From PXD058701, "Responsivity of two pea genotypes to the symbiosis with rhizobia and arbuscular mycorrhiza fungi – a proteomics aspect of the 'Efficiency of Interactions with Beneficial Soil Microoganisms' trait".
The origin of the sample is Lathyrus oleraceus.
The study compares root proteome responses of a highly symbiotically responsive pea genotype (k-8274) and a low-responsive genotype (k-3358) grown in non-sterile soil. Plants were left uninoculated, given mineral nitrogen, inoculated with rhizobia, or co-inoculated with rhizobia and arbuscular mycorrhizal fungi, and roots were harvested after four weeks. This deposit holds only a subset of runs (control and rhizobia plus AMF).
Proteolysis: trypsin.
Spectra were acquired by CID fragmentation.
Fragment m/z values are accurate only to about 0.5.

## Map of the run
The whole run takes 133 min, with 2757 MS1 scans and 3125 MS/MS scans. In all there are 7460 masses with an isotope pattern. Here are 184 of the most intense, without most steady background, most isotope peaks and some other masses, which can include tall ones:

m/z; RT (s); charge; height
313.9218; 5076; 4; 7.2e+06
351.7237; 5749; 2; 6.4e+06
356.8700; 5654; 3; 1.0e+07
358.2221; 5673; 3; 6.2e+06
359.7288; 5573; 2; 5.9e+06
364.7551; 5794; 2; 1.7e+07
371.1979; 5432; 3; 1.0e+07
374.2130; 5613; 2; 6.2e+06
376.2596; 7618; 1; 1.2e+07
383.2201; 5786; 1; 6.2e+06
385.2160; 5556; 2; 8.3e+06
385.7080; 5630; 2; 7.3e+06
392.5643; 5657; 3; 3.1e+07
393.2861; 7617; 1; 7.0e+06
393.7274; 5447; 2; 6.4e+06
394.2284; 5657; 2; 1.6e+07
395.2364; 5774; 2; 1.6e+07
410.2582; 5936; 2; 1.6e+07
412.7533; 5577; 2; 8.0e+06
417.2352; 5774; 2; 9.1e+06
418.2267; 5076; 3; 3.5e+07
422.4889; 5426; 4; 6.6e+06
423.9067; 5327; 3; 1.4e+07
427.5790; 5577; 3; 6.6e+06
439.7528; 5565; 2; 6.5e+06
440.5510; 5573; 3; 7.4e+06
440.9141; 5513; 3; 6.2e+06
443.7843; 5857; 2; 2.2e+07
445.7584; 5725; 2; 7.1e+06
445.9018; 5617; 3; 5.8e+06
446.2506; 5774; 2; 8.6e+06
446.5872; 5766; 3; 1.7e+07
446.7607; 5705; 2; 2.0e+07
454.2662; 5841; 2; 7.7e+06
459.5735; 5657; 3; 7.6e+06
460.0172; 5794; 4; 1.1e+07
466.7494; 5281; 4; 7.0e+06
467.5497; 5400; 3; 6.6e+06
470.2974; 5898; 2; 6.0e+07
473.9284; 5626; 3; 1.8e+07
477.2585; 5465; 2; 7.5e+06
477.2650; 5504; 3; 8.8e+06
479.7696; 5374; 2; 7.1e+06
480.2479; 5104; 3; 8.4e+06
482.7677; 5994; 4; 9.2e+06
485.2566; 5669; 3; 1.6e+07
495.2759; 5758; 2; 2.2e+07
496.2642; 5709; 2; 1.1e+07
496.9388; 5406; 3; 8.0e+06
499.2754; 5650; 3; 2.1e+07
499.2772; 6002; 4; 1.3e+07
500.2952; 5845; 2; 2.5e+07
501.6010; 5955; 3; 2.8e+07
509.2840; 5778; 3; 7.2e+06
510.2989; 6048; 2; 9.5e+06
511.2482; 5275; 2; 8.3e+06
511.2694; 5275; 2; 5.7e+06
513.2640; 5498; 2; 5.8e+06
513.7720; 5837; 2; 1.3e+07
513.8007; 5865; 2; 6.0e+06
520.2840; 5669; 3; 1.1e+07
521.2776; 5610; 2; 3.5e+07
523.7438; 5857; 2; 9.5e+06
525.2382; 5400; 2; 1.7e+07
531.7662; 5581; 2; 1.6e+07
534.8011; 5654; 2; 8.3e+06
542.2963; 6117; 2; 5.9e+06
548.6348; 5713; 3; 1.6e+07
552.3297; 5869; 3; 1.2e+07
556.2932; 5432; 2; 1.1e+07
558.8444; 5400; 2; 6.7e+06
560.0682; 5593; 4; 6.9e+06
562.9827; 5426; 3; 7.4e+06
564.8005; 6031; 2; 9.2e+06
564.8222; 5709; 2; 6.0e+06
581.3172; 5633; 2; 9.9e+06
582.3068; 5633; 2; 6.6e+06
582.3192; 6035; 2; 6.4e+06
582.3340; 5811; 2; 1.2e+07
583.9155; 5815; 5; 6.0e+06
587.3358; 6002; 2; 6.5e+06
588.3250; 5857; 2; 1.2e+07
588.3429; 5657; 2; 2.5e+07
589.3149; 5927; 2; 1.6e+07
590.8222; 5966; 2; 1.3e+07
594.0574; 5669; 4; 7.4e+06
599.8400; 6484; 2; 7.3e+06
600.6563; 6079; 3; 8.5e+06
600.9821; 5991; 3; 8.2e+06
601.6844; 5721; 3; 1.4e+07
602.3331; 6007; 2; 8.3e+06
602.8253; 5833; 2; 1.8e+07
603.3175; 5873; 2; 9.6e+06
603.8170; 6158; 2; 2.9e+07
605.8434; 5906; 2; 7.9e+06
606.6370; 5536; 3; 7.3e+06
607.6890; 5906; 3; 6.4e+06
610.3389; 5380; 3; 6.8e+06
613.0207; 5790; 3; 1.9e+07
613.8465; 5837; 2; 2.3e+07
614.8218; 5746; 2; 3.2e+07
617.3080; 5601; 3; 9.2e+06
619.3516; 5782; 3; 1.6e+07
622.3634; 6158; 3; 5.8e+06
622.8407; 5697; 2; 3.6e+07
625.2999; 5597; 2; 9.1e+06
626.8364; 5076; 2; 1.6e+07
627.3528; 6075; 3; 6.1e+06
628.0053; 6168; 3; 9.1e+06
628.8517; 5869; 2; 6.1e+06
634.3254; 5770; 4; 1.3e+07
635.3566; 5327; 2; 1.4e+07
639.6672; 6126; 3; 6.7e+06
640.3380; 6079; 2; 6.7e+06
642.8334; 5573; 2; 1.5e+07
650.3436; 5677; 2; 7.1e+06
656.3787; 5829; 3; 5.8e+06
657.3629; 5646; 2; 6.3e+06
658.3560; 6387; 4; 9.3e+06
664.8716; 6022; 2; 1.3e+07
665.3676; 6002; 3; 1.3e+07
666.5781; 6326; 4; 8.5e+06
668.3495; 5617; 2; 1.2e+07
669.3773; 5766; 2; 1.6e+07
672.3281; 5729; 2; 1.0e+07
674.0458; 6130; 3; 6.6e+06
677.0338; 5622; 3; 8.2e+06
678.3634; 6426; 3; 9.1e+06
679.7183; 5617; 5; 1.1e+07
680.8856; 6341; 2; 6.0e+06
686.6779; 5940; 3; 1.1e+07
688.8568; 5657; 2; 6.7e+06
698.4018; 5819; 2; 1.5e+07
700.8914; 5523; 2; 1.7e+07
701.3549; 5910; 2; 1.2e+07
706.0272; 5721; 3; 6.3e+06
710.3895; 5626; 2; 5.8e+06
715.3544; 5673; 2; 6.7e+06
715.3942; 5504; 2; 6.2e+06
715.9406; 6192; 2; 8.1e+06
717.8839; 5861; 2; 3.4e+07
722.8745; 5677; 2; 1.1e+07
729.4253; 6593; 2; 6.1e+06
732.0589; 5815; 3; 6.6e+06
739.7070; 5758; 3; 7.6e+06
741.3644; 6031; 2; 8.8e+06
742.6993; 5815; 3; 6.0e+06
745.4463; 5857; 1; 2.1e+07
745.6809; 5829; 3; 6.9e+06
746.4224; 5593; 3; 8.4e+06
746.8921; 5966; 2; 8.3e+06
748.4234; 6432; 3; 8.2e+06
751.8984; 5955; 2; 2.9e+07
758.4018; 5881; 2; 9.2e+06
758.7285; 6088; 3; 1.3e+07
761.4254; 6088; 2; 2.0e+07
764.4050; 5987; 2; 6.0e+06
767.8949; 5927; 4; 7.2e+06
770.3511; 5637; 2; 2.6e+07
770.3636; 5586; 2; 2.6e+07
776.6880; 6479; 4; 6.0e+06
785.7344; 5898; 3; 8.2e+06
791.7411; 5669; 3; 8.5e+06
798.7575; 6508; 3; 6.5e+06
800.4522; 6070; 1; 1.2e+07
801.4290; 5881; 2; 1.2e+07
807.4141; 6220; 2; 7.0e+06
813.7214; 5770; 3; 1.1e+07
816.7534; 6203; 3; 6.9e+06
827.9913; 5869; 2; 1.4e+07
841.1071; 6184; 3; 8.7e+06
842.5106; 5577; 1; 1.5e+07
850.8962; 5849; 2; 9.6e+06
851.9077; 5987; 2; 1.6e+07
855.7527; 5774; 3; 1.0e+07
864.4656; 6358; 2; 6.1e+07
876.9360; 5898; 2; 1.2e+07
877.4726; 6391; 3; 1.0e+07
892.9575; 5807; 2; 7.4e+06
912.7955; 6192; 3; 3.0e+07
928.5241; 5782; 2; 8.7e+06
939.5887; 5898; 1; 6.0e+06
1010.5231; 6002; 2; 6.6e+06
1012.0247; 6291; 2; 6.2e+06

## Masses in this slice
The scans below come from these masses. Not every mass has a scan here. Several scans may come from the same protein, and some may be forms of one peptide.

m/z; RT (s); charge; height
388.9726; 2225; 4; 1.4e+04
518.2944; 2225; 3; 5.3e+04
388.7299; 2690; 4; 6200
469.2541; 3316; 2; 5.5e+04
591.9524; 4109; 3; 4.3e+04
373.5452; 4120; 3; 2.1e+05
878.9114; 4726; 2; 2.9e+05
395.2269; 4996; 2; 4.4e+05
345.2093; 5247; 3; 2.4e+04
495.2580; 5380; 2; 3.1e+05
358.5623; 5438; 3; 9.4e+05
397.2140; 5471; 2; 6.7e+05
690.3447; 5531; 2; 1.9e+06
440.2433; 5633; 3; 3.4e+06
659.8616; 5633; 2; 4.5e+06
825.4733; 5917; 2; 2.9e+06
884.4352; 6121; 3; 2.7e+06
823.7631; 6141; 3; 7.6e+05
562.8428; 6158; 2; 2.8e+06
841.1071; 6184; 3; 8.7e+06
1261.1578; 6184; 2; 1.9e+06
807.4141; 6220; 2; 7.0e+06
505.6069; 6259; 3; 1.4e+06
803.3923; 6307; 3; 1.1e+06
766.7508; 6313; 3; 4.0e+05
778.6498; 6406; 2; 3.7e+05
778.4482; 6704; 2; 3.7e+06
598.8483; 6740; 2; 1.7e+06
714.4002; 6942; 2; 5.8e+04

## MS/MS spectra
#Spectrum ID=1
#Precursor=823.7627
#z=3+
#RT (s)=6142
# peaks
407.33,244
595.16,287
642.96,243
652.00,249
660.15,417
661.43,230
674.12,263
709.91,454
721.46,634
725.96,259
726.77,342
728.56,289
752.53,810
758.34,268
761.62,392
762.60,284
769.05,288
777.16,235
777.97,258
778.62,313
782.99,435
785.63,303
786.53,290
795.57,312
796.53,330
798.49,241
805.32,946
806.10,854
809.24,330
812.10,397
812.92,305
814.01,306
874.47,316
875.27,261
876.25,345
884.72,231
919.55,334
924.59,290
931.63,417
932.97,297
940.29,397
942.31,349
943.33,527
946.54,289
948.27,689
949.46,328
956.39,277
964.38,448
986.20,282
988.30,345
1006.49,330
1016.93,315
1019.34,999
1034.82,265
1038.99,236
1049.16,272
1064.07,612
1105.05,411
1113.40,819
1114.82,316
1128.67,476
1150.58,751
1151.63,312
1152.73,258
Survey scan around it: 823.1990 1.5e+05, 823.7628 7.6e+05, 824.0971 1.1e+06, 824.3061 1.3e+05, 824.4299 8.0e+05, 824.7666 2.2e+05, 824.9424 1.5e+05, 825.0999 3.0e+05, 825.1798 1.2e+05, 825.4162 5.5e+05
What each peak is:
407.33	y3
660.15	b11++
709.91	y18+++
721.46	y6
725.96	b12++
752.53	y19+++ or b13-H2O++
761.62	b13++
932.97	y16-H2O++
942.31	y16++
948.27	y8
949.46	y8 M+1
964.38	b8
988.30	b17++
1006.49	y17++
1019.34	y9
1064.07	y18++
1113.40	b19++
1150.58	y10
1151.63	y10 M+1
Interpretation: LTKDEETFKNIMANLNLSYPK
Posterior probability: 99%
From: persulfide dioxygenase (KIW84_010084, A0A9D5BDS5)

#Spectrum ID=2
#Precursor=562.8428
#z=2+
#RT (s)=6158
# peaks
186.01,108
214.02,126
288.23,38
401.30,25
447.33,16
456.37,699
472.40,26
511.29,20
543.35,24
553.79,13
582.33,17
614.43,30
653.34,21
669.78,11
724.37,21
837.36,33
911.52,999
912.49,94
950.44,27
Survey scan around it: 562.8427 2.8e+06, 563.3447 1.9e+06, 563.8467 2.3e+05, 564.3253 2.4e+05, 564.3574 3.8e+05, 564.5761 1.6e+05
What each peak is:
186.01	a2
214.02	b2
288.23	y2
401.30	y3
456.37	y9++
472.40	y4
511.29	b5
543.35	y5
582.33	b6
614.43	y6
653.34	b7
724.37	b8
837.36	b9
911.52	y9
912.49	y9 M+1
950.44	b10
Interpretation: NVPSLAAALIR
Posterior probability: 99%
From: Peroxidase (KIW84_057374, A0A9D4X3I2)

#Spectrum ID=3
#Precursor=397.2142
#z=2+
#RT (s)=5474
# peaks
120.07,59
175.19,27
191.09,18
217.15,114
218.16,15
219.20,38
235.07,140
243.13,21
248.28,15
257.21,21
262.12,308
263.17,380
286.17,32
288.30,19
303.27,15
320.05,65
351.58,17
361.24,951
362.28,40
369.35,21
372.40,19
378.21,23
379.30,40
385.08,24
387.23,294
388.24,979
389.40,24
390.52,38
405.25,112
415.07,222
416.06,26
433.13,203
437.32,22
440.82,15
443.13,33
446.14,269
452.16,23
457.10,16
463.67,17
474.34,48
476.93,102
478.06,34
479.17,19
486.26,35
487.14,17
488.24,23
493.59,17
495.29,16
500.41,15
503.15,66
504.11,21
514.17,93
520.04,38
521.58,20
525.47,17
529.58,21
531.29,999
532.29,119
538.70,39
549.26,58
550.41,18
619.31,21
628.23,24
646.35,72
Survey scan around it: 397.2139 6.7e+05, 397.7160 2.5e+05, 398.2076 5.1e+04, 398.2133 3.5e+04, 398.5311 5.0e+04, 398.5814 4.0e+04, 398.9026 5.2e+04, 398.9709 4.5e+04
What each peak is:
175.19	y1
235.07	a2
262.12	y2
263.17	b2
320.05	b3
361.24	y3
362.28	y3 M+1
388.24	parent-H2O++
405.25	a4
433.13	b4
474.34	y4
514.17	b5-H2O
531.29	y5
532.29	b5
619.31	b6
646.35	y6
Interpretation: FDGLVSR
Posterior probability: 99%
From: Peroxidase (KIW84_042540, A0A9D4XB92)

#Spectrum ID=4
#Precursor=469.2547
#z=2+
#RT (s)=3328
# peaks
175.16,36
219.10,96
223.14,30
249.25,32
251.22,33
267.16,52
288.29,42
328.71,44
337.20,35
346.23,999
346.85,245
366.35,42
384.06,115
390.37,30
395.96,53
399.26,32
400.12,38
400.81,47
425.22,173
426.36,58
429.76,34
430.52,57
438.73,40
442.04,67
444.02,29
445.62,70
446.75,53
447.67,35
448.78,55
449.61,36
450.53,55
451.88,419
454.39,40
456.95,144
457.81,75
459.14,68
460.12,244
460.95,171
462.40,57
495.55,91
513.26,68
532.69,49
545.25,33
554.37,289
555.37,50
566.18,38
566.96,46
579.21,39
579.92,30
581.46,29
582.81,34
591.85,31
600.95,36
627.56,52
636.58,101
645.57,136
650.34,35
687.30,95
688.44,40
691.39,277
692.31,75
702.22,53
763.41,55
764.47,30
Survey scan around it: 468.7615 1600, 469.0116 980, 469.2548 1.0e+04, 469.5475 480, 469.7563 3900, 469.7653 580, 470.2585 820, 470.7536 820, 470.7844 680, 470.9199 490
What each peak is:
175.16	y1
219.10	a2
288.29	y2
346.23	y5++
384.06	b3
425.22	y3
426.36	y3 M+1
460.12	parent-H2O++
513.26	b4
554.37	y4
555.37	y4 M+1
650.34	b5
691.39	y5
692.31	y5 M+1
763.41	b6
764.47	b6 M+1
Interpretation: FVHEHIR
Posterior probability: 99%
From: Peroxidase (KIW84_057374, A0A9D4X3I2)

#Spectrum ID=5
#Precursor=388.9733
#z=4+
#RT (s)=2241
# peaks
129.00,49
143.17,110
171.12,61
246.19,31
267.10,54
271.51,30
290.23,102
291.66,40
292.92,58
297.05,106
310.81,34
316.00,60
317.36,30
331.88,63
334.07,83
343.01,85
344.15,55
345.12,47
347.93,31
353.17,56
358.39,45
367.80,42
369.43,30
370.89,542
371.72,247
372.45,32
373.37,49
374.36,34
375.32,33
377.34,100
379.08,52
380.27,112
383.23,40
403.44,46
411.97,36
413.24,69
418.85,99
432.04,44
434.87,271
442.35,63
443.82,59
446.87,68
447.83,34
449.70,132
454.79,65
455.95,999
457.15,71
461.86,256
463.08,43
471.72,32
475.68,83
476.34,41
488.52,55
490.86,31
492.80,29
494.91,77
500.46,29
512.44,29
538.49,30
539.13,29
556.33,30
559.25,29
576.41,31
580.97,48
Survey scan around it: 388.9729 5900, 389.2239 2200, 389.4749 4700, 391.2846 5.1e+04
What each peak is:
143.17	a2
171.12	b2
290.23	y9+++
343.01	y7++ or b6++
377.34	y8-H2O++
418.85	y12+++
434.87	y9++
461.86	y13+++
556.33	b5
Interpretation: AVEKKEPSGGPKPTK
Posterior probability: 90%
From: Elongation factor 1-alpha (KIW84_065173, A0A9D4WEL5)

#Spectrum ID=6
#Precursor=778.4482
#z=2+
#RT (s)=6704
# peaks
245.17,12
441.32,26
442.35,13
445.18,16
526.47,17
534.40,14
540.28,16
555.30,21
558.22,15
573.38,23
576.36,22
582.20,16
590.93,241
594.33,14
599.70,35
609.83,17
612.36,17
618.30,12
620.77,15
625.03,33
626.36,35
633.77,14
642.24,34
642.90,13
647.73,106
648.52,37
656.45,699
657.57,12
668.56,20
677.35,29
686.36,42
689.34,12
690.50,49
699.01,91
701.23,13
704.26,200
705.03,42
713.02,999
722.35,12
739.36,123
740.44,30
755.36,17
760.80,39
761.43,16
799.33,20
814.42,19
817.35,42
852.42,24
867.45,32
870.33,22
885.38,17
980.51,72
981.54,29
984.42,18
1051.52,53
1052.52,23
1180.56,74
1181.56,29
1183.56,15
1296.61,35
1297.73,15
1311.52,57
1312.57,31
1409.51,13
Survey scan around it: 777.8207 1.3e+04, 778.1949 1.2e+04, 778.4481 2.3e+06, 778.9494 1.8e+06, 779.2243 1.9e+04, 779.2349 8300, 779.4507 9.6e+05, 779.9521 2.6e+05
What each peak is:
441.32	b5
555.30	b6
576.36	y5
590.93	b12++
626.36	b7
647.73	b13-NH3++ or b13-H2O++
656.45	b13++
689.34	y6
704.26	b14-NH3++ or b14-H2O++
713.02	b14++
739.36	b8
740.44	b8 M+1
799.33	y7-H2O
817.35	y7
867.45	b9
980.51	b10
981.54	b10 M+1
1051.52	b11
1052.52	b11 M+1
1180.56	b12
1181.56	b12 M+1
1311.52	b13
1312.57	b13 M+1
Interpretation: KGAALNAIQIAEMLL
Posterior probability: 99%
From: aspartate-semialdehyde dehydrogenase (KIW84_070154, A0A9D4VFF3)

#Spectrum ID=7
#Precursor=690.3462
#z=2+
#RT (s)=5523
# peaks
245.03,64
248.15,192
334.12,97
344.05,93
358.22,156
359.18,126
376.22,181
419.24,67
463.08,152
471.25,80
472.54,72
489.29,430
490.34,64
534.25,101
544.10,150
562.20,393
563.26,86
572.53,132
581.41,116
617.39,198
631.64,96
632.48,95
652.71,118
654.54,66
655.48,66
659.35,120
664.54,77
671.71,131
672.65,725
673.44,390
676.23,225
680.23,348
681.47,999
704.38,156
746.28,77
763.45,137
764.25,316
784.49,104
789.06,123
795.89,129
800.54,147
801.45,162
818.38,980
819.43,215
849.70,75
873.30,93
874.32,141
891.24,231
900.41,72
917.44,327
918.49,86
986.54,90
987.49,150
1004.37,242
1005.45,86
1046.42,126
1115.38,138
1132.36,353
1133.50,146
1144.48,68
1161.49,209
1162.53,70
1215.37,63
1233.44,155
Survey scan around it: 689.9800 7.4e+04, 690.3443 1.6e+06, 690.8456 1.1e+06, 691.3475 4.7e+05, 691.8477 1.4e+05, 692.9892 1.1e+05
What each peak is:
248.15	y2
334.12	b3
358.22	y3-H2O
376.22	y3
463.08	b4
471.25	y4-H2O
489.29	y4
490.34	y4 M+1
534.25	a5
544.10	b5-H2O
562.20	b5
563.26	b5 M+1
581.41	y10++
617.39	y5
676.23	b6
681.47	parent-H2O++
704.38	y6
746.28	b7-NH3
818.38	y7
819.43	y7 M+1
873.30	b8-H2O
874.32	b8-NH3
891.24	b8
900.41	y8-NH3
917.44	y8
918.49	y8 M+1
1004.37	b9
1005.45	b9 M+1
1046.42	y9
1115.38	b10-NH3
1132.36	b10
1133.50	b10 M+1
1144.48	y10-NH3
1161.49	y10
1162.53	y10 M+1
1215.37	b11-H2O
1233.44	b11
Interpretation: AFDEVNSQLQTK
Posterior probability: 99%
From: ATP synthase subunit d, mitochondrial (KIW84_065019, A0A9D4WBT4)

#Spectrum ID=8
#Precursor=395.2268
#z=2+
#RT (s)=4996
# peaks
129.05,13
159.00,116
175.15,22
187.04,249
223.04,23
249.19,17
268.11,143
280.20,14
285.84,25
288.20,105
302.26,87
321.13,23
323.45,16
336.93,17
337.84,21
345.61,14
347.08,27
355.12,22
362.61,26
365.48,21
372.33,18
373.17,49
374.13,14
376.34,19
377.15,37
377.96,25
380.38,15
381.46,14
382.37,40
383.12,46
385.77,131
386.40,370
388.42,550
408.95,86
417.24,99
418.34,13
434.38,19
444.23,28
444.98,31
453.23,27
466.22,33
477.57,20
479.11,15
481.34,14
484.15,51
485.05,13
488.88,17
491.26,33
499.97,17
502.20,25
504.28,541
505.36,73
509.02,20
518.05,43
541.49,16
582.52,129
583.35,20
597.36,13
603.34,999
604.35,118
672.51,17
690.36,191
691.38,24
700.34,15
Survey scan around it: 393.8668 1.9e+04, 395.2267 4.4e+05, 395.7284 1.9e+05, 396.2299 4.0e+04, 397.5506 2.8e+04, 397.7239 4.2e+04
What each peak is:
159.00	a2
175.15	y1
187.04	b2
268.11	b3-H2O
288.20	y2
302.26	y5++
355.12	b4-H2O
373.17	b4
374.13	b4 M+1
386.40	parent-H2O++
417.24	y3
418.34	y3 M+1
484.15	b5-H2O
485.05	b5-H2O M+1
502.20	b5
504.28	y4
505.36	y4 M+1
603.34	y5
604.35	y5 M+1
690.36	y6
691.38	y6 M+1
Interpretation: VSVSEIR
Posterior probability: 99%
From: Chalcone synthase 5 (CHS5, O23884) (or a close relative)

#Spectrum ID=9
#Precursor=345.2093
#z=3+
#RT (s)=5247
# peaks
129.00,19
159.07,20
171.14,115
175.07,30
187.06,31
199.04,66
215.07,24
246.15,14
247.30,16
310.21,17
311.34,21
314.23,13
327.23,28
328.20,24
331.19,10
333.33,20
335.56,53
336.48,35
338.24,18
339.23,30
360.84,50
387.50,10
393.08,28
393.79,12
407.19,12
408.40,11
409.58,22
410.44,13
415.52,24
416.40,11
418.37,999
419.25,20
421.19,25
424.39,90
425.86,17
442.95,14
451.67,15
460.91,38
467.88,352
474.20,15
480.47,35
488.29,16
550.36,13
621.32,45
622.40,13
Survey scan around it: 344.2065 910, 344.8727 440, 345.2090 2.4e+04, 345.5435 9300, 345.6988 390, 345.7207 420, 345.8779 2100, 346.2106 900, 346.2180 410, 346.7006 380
What each peak is:
171.14	a2
187.06	y2-NH3
199.04	b2
311.34	y6++
360.84	y7++
418.37	y8++
467.88	y9++
621.32	y6
622.40	y6 M+1
Interpretation: VVDVAFKAGK
Posterior probability: 85%
Runners-up: something else 15%
From: ATP synthase subunit d, mitochondrial (KIW84_065019, A0A9D4WBT4)

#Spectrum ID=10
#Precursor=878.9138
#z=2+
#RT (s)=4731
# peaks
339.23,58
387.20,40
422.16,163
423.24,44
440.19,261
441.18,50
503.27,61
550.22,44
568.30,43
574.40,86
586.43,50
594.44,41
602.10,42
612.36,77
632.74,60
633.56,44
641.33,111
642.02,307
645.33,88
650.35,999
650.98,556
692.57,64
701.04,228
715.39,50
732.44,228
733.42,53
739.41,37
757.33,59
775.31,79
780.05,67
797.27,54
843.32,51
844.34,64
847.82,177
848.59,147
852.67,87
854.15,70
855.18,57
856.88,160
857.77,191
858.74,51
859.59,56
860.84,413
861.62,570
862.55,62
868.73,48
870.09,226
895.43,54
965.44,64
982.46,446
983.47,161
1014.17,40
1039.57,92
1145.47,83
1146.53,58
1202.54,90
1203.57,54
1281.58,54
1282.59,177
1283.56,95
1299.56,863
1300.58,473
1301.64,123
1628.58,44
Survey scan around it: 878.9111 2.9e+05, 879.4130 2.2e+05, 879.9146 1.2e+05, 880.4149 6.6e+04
What each peak is:
339.23	b4-H2O
440.19	b5-H2O
503.27	y4
574.40	y5
612.36	b7
641.33	y12-H2O++
645.33	y6
650.35	y12++
701.04	y13++
715.39	y7-NH3
732.44	y7
733.42	y7 M+1
757.33	b8-H2O
775.31	b8
780.05	y15++
844.34	b9-H2O
870.09	parent-H2O++
895.43	y8
965.44	y9-NH3
982.46	y9
983.47	y9 M+1
1145.47	y10
1146.53	y10 M+1
1202.54	y11
1203.57	y11 M+1
1281.58	y12-H2O
1282.59	y12-NH3
1283.56	y12-NH3 M+1
1299.56	y12
1300.58	y12 M+1
Interpretation: (pyro)-QSGTTPGYSYSAANKNK
Posterior probability: 99%
From: Cytochrome c domain-containing protein (KIW84_033349, A0A9D4XZX4)

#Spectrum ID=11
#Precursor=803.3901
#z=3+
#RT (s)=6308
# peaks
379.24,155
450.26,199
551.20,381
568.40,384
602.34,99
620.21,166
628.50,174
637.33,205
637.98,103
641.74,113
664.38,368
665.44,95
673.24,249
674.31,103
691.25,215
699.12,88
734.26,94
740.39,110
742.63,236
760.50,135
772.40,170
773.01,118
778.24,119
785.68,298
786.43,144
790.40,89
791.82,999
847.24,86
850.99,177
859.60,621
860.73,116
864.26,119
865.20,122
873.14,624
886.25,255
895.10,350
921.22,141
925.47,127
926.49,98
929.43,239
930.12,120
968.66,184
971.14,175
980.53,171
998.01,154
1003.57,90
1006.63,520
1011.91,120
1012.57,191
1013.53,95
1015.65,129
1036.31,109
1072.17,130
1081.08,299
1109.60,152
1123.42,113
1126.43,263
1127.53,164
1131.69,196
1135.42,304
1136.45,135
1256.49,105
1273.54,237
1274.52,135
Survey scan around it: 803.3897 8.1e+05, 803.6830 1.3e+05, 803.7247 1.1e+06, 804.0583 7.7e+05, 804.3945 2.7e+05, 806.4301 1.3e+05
What each peak is:
379.24	y3
450.26	y4
551.20	y5
568.40	b12++
620.21	b6
637.33	y11++
641.74	b13++
664.38	y6
665.44	y6 M+1
673.24	b7-H2O
674.31	b7-H2O M+1
691.25	b7
772.40	y14++
778.24	b8
790.40	b16-H2O++
847.24	b9-H2O
859.60	y16++
865.20	b9
873.14	b17++
895.10	y17++
925.47	y8
929.43	b18++
968.66	y18++
1006.63	b20-H2O++
1011.91	y19++
1012.57	y9
1013.53	y9 M+1
1015.65	b20++
1036.31	b11
1081.08	b21++
1126.43	y10
1127.53	y10 M+1
1131.69	b22++
1135.42	b12
1136.45	b12 M+1
1273.54	y11
1274.52	y11 M+1
Interpretation: ATVNSFASSGNVFNSNFITAMTK
Posterior probability: 99%
From: Peroxidase (KIW84_042540, A0A9D4XB92)

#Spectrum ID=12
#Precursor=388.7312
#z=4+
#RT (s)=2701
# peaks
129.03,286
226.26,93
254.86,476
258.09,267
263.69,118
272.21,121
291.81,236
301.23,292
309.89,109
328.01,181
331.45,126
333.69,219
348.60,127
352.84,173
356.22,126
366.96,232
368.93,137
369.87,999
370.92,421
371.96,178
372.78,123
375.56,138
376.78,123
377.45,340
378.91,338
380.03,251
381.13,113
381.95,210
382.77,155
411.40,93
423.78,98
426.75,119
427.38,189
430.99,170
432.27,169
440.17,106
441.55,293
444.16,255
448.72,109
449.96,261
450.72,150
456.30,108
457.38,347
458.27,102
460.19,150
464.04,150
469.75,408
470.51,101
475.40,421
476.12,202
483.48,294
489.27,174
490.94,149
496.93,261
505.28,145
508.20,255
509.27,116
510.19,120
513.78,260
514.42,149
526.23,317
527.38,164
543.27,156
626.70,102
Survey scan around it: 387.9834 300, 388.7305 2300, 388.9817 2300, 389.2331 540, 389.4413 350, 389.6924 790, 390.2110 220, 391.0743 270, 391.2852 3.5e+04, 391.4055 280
What each peak is:
377.45	b7++
426.75	b8++
449.96	y9++
457.38	y5
458.27	y5 M+1
513.78	y10++
526.23	b5
Interpretation: EIALVKVVWGGPAGR
Posterior probability: 65%
Runners-up: something else 35%
From: Retrotransposon gag protein (KIW84_014334, A0A9D5GZ28), if the peptide is right

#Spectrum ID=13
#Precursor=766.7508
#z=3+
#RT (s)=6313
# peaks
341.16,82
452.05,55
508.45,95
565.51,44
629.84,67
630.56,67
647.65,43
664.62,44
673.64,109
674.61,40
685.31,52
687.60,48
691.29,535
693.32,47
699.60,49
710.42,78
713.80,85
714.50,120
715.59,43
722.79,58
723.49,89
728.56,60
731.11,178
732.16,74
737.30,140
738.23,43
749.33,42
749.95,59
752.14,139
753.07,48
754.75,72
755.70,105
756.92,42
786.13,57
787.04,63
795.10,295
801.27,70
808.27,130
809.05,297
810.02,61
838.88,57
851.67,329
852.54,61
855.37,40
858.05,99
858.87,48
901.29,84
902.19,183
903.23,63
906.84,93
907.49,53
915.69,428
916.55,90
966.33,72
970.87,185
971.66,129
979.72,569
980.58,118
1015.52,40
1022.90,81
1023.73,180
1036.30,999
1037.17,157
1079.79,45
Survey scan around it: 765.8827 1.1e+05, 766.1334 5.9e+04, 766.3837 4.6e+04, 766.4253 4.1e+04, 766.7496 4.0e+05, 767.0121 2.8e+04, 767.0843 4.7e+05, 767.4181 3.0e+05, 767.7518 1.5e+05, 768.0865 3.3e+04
What each peak is:
341.16	b3
691.29	y18+++
710.42	b6
731.11	y13++
795.10	y14++
851.67	y15++
915.69	y16++
979.72	y17++
1036.30	y18++
Interpretation: NILQQLQNMNLIELDTKGGR
Posterior probability: 90%
From: Protein component of the small (40S) ribosomal subunit (KIW84_044808, A0A9D5ATF0)

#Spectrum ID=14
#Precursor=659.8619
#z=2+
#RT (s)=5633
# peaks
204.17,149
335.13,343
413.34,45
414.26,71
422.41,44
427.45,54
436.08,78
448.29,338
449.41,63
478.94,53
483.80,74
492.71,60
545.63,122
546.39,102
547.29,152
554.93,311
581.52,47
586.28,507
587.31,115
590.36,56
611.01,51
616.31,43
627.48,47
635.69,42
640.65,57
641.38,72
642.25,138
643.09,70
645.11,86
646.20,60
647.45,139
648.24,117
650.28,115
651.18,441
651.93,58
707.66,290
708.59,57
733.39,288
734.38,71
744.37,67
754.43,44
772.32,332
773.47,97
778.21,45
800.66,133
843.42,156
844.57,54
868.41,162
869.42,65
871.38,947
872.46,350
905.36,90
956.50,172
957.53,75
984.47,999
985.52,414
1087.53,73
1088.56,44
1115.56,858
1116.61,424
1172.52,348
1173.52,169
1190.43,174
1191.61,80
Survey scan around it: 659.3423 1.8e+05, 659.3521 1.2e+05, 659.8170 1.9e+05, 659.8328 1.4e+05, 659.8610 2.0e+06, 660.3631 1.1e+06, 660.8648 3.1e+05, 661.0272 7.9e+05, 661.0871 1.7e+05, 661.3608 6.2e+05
What each peak is:
204.17	y2
335.13	y3
414.26	b4
448.29	y4
449.41	y4 M+1
492.71	b10++
547.29	y5
586.28	b6
587.31	b6 M+1
616.31	y12++
651.18	parent-H2O++
733.39	y7
734.38	y7 M+1
744.37	a8
754.43	b8-H2O
772.32	b8
773.47	b8 M+1
843.42	a9
871.38	b9
872.46	b9 M+1
905.36	y9
956.50	a10
984.47	b10
985.52	b10 M+1
1087.53	a11
1115.56	b11
1116.61	b11 M+1
1172.52	b12
1173.52	b12 M+1
Interpretation: SGLRGDSVVLMGK
Posterior probability: 99%
From: 60S acidic ribosomal protein P0 (KIW84_021144, A0A9D4Y705)

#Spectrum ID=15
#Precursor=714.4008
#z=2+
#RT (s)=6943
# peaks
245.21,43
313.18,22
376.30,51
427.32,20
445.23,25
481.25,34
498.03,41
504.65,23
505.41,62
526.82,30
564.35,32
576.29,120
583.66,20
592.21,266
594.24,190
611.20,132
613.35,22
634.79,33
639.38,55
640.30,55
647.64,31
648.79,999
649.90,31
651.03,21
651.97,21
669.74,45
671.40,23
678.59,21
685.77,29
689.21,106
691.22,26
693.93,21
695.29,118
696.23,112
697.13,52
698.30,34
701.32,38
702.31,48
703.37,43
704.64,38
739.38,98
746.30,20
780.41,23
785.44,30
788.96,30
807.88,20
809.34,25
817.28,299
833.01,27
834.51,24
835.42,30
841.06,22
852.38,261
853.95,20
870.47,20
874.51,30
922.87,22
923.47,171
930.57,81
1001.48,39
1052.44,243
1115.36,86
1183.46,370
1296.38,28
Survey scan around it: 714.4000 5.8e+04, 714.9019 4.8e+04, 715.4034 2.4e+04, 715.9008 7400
Relative to scan 6, this peptide measures about 128.09 Da lighter. The peaks in common include scan 6's y5, y6 and y7. Shifted by that mass: that scan's b5 to 313.18 (b4 here), b7 to 498.03 (b6 here), b8 to 611.20 (b7 here), b9 to 739.38 (b8 here), b10 to 852.38 (b9 here).
What each peak is:
245.21	y2
313.18	b4
376.30	y3
481.25	b6-NH3
498.03	b6
576.29	y5
594.24	b7-NH3
611.20	b7
671.40	y6-H2O
689.21	y6
739.38	b8
817.28	y7
834.51	b9-H2O
835.42	b9-NH3
852.38	b9
923.47	b10
930.57	y8
1001.48	y9
1052.44	b11
1115.36	y10
1183.46	b12
Interpretation: GAALNAIQIAEMLL
Posterior probability: 99%
From: aspartate-semialdehyde dehydrogenase (KIW84_070154, A0A9D4VFF3)

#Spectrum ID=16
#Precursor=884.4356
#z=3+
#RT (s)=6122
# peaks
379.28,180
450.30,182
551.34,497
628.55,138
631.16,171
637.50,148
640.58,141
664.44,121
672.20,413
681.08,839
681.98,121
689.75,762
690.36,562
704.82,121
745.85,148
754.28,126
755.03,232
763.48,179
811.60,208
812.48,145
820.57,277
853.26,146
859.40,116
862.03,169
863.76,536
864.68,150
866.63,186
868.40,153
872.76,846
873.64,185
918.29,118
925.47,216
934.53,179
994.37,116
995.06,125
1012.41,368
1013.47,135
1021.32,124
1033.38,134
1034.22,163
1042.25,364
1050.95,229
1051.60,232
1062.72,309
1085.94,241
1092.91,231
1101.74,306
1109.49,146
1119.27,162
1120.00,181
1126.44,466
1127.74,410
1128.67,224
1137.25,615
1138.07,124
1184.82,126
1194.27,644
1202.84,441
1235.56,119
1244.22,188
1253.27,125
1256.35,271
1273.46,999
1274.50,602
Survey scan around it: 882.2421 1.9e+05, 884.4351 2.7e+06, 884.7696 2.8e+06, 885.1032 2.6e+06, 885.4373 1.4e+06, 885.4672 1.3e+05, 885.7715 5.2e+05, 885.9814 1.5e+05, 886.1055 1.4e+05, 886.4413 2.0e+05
Against scan 11, the neutral mass is about 243.14 Da heavier. Recurring here: that scan's y5, y6, y8, y9, y10, y11, y11++ and y16++. Shifted by that mass, divided by the ion's charge: scan 11's b7 to 934.53 (b9 here), b8 to 1021.32 (b10 here), b12++ to 689.75 (b14++ here), b18++ to 1050.95 (b20++ here), b20++ to 1137.25 (b22++ here).
What each peak is:
379.28	y3
450.30	y4
551.34	y5
637.50	y11++
640.58	b13++
664.44	y6
689.75	b14++
763.48	b15++ or y14-H2O++
811.60	b16-H2O++ or y7
820.57	b16++
859.40	y16++
863.76	b17++
925.47	y8
934.53	b9
994.37	b19++ or y9-H2O
1012.41	y9
1013.47	y9 M+1
1021.32	b10
1050.95	b20++
1101.74	b21++
1109.49	y10-NH3 or y21-H2O++
1126.44	y10
1137.25	b22++
1202.84	b23++
1244.22	b24-H2O++
1253.27	b24++
1273.46	y11
1274.50	y11 M+1
Interpretation: SRATVNSFASSGNVFNSNFITAMTK
Posterior probability: 99%
From: Peroxidase (KIW84_042540, A0A9D4XB92)

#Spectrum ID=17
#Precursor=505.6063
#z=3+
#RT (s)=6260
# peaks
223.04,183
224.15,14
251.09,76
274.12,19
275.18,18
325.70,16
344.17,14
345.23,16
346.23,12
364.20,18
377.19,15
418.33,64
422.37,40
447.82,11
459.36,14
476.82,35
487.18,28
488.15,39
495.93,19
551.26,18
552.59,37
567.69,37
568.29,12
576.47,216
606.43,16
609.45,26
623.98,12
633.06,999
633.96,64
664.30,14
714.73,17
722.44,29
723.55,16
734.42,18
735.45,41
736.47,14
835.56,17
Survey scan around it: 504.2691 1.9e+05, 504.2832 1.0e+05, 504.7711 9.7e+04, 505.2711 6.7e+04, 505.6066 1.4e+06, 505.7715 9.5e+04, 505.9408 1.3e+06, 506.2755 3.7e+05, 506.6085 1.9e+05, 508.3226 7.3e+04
What each peak is:
223.04	a2
251.09	b2
422.37	y10+++
476.82	y11+++
576.47	y9++
633.06	y10++
Interpretation: SYLQEMLTFVKR
Posterior probability: 99%
From: Cytochrome b-c1 complex subunit 7 (KIW84_060807, A0A9D4W0N2)

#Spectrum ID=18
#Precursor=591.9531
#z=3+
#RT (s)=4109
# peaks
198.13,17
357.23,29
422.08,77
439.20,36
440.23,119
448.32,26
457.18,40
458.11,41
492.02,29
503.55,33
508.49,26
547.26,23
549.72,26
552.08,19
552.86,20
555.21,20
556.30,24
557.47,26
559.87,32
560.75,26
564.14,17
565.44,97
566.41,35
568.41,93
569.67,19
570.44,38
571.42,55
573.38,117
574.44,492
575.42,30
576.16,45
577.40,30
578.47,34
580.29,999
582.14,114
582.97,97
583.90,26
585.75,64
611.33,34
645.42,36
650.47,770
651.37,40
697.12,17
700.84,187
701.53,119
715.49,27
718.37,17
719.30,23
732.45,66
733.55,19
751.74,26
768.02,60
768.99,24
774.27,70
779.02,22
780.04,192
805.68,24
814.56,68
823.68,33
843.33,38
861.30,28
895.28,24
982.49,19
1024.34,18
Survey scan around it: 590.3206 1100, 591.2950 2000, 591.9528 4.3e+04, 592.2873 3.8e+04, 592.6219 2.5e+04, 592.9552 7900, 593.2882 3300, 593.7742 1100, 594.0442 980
Compared with scan 10, the neutral mass is about 17.02 Da heavier. Shared peaks include that scan's y5, y6, y7, y9, y12++, y13++ and y15++.
What each peak is:
440.23	b9++
448.32	y8++
457.18	b5-H2O
565.44	b11++
573.38	y10++
574.44	y5
575.42	y5 M+1
611.33	b7-H2O
645.42	y6
650.47	y12++
700.84	y13++
732.45	y7
733.55	y7 M+1
780.04	y15++
982.49	y9
Interpretation: QSGTTPGYSYSAANKNK
Posterior probability: 99%
From: Cytochrome c domain-containing protein (KIW84_033349, A0A9D4XZX4)

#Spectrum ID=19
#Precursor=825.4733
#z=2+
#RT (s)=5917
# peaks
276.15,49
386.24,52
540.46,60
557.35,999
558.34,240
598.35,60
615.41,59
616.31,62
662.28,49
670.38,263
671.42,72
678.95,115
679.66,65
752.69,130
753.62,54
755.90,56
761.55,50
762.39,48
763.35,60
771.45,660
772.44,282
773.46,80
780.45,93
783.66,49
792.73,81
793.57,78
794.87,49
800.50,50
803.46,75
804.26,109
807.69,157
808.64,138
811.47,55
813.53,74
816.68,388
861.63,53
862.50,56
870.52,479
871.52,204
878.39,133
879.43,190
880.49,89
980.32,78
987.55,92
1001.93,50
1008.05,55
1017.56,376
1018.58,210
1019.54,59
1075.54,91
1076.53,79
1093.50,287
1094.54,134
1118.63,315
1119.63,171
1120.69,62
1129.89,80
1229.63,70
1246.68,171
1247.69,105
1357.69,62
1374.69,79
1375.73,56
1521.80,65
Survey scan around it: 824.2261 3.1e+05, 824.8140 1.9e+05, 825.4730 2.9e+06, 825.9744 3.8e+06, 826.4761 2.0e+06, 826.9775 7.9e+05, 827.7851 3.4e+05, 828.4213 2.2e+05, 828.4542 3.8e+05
What each peak is:
276.15	b2
557.35	y5
558.34	y5 M+1
616.31	b5-NH3
670.38	y6
671.42	y6 M+1
678.95	y12-H2O++
761.55	y13++
763.35	b6-NH3
771.45	y7
772.44	y7 M+1
780.45	b6
816.68	parent-H2O++
862.50	b7-NH3
870.52	y8
871.52	y8 M+1
879.43	b7
880.49	b7 M+1
1017.56	y9
1018.58	y9 M+1
1075.54	b9-H2O
1093.50	b9
1094.54	b9 M+1
1118.63	y10
1119.63	y10 M+1
1229.63	y11-NH3
1246.68	y11
1247.69	y11 M+1
1357.69	y12-NH3
1374.69	y12
1375.73	y12 M+1
1521.80	y13
Interpretation: KFQQTFVTIPATLR
Posterior probability: 99%
From: Peroxidase (KIW84_042540, A0A9D4XB92)

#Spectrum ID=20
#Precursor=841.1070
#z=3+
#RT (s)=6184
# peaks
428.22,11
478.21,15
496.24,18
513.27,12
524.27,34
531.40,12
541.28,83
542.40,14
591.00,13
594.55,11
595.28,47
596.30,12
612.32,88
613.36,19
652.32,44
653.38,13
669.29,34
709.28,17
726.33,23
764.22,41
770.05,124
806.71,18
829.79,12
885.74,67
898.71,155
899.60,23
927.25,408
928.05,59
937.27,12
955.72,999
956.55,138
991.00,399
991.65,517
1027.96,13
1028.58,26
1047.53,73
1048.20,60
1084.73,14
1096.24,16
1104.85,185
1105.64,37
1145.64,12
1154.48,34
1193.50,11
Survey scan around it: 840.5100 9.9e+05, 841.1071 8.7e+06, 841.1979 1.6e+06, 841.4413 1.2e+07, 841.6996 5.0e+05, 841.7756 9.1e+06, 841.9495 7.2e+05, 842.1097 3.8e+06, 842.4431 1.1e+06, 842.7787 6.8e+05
What each peak is:
524.27	b5-NH3
541.28	b5
542.40	b5 M+1
595.28	b6-NH3
596.30	b6-NH3 M+1
612.32	b6
613.36	b6 M+1
652.32	b7-NH3
653.38	b7-NH3 M+1
669.29	b7
726.33	b8
770.05	y22+++
898.71	y16++
927.25	y17++
955.72	y18++
991.00	y19++
1047.53	y20++
1104.85	y21++
1154.48	y22++
Interpretation: DVVNLAGGPSYTVELGRFDGLVSR
Posterior probability: 90%
From: Peroxidase (KIW84_042540, A0A9D4XB92)

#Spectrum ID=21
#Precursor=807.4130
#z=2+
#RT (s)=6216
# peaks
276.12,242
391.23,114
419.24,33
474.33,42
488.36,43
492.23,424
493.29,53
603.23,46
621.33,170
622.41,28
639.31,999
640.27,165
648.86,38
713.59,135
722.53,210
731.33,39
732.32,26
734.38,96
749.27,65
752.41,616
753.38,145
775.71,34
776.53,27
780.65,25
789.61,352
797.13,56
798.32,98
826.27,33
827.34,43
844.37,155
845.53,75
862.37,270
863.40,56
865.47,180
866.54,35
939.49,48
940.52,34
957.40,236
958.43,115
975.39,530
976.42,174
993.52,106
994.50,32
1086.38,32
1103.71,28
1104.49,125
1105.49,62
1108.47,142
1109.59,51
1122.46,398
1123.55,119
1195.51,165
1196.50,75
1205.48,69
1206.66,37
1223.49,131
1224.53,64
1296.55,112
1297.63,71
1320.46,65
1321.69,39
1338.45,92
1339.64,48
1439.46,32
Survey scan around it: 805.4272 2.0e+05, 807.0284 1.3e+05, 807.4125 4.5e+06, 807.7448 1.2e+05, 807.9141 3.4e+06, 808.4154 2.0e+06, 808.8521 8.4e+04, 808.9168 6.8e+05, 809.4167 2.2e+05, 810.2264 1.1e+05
What each peak is:
276.12	y2
391.23	y3 or a4
419.24	b4
492.23	y4
493.29	y4 M+1
603.23	b6-H2O
621.33	b6
622.41	b6 M+1
639.31	y5
640.27	y5 M+1
648.86	y11++
722.53	y12++
731.33	b7-H2O
734.38	y6-H2O
749.27	b7
752.41	y6
753.38	y6 M+1
798.32	parent-H2O++
844.37	b8-H2O
845.53	b8-H2O M+1
862.37	b8
863.40	b8 M+1
865.47	y7
866.54	y7 M+1
957.40	b9-H2O
975.39	b9
993.52	y8
994.50	y8 M+1
1104.49	b10-H2O
1108.47	y9
1109.59	y9 M+1
1122.46	b10
1123.55	b10 M+1
1195.51	y10
1196.50	y10 M+1
1205.48	b11-H2O
1223.49	b11
1224.53	b11 M+1
1296.55	y11
1297.63	y11 M+1
Interpretation: GLFTSDQILFTDTR
Posterior probability: 99%
From: Peroxidase (KIW84_042540, A0A9D4XB92)

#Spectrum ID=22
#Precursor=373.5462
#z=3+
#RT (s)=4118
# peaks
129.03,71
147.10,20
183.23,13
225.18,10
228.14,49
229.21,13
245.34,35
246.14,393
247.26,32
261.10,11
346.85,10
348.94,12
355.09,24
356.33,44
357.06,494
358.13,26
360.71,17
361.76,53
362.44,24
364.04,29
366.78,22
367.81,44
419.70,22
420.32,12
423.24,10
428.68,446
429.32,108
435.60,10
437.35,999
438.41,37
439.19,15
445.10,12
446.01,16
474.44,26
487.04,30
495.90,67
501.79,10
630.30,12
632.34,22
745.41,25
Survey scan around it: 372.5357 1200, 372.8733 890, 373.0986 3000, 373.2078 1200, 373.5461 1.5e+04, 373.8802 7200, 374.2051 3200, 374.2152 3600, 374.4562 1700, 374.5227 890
What each peak is:
129.03	y1-H2O
228.14	y2-H2O
245.34	y4++
246.14	y2
367.81	parent-H2O+++
437.35	b7++
495.90	y8++
Interpretation: KIWSDKDVK
Posterior probability: 95%
From: aspartate-semialdehyde dehydrogenase (KIW84_070154, A0A9D4VFF3)

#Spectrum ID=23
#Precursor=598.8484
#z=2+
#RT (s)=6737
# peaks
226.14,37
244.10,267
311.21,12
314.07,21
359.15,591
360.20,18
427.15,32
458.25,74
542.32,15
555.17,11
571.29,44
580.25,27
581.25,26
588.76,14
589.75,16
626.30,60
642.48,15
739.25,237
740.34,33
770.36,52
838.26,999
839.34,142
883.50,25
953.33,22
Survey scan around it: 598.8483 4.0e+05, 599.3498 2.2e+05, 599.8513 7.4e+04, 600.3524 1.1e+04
What each peak is:
226.14	y2-H2O
244.10	y2
314.07	b3
359.15	y3
360.20	y3 M+1
427.15	b4
458.25	y4
555.17	b5
571.29	y5
626.30	b6
739.25	b7
740.34	b7 M+1
770.36	y7
838.26	b8
839.34	b8 M+1
883.50	y8
953.33	b9
Interpretation: (ac)-ASLLQAIVDPK
Posterior probability: 99%
From: Cytochrome b-c1 complex subunit 7 (KIW84_060807, A0A9D4W0N2)

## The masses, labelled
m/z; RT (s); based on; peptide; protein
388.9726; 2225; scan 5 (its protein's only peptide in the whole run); AVEKKEPSGGPKPTK; Elongation factor 1-alpha (A0A9D4WEL5) (rests on one peptide)
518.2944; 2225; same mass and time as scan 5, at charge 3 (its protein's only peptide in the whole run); AVEKKEPSGGPKPTK; Elongation factor 1-alpha (A0A9D4WEL5) (rests on one peptide)
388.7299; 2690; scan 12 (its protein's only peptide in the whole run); EIALVKVVWGGPAGR (uncertain); Retrotransposon gag protein (A0A9D5GZ28), if the peptide is right (rests on one peptide)
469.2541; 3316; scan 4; FVHEHIR; Peroxidase (A0A9D4X3I2)
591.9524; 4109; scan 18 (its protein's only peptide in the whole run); QSGTTPGYSYSAANKNK; Cytochrome c domain-containing protein (A0A9D4XZX4) (rests on one peptide)
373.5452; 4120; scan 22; KIWSDKDVK; aspartate-semialdehyde dehydrogenase (A0A9D4VFF3)
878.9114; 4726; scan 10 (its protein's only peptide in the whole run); (pyro)-QSGTTPGYSYSAANKNK; Cytochrome c domain-containing protein (A0A9D4XZX4) (rests on one peptide)
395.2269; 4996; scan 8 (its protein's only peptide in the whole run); VSVSEIR; CHS5 (or a close relative) (rests on one peptide)
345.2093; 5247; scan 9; VVDVAFKAGK; ATP synthase subunit d, mitochondrial (A0A9D4WBT4)
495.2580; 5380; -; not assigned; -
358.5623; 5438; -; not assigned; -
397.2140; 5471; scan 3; FDGLVSR; Peroxidase (A0A9D4XB92)
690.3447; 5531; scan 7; AFDEVNSQLQTK; ATP synthase subunit d, mitochondrial (A0A9D4WBT4)
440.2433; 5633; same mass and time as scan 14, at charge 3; SGLRGDSVVLMGK; 60S acidic ribosomal protein P0 (A0A9D4Y705)
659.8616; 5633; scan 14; SGLRGDSVVLMGK; 60S acidic ribosomal protein P0 (A0A9D4Y705)
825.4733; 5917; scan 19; KFQQTFVTIPATLR; Peroxidase (A0A9D4XB92)
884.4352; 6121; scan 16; SRATVNSFASSGNVFNSNFITAMTK; Peroxidase (A0A9D4XB92)
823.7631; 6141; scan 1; LTKDEETFKNIMANLNLSYPK; persulfide dioxygenase (A0A9D5BDS5)
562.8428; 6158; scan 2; NVPSLAAALIR; Peroxidase (A0A9D4X3I2)
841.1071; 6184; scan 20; DVVNLAGGPSYTVELGRFDGLVSR; Peroxidase (A0A9D4XB92)
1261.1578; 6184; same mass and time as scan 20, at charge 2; DVVNLAGGPSYTVELGRFDGLVSR; Peroxidase (A0A9D4XB92)
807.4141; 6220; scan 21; GLFTSDQILFTDTR; Peroxidase (A0A9D4XB92)
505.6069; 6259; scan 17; SYLQEMLTFVKR; Cytochrome b-c1 complex subunit 7 (A0A9D4W0N2)
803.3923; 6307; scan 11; ATVNSFASSGNVFNSNFITAMTK; Peroxidase (A0A9D4XB92)
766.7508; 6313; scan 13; NILQQLQNMNLIELDTKGGR; Protein component of the small (40S) ribosomal subunit (A0A9D5ATF0)
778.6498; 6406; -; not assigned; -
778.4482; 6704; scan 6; KGAALNAIQIAEMLL; aspartate-semialdehyde dehydrogenase (A0A9D4VFF3)
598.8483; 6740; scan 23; (ac)-ASLLQAIVDPK; Cytochrome b-c1 complex subunit 7 (A0A9D4W0N2)
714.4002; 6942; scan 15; GAALNAIQIAEMLL; aspartate-semialdehyde dehydrogenase (A0A9D4VFF3)

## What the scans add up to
- Scans 2 and 4: 2 peptides of Peroxidase (KIW84_057374, A0A9D4X3I2). These scans cover residues 45-62 of its 326 residues.
- Scans 3, 11, 16, 19, 20 and 21: 6 peptides of Peroxidase (KIW84_042540, A0A9D4XB92). These scans cover residues 56-69, 141-164 and 275-313 of its 334 residues.
- Scans 6, 15 and 22: 3 peptides of aspartate-semialdehyde dehydrogenase (KIW84_070154, A0A9D4VFF3). These scans cover residues 263-271 and 363-377 of its 377 residues.
- Scans 7 and 9: 2 peptides of ATP synthase subunit d, mitochondrial (KIW84_065019, A0A9D4WBT4). These scans cover residues 8-17 and 43-54 of its 187 residues.
- Scans 17 and 23: 2 peptides of Cytochrome b-c1 complex subunit 7 (KIW84_060807, A0A9D4W0N2). These scans cover residues 2-12 and 92-103 of its 122 residues.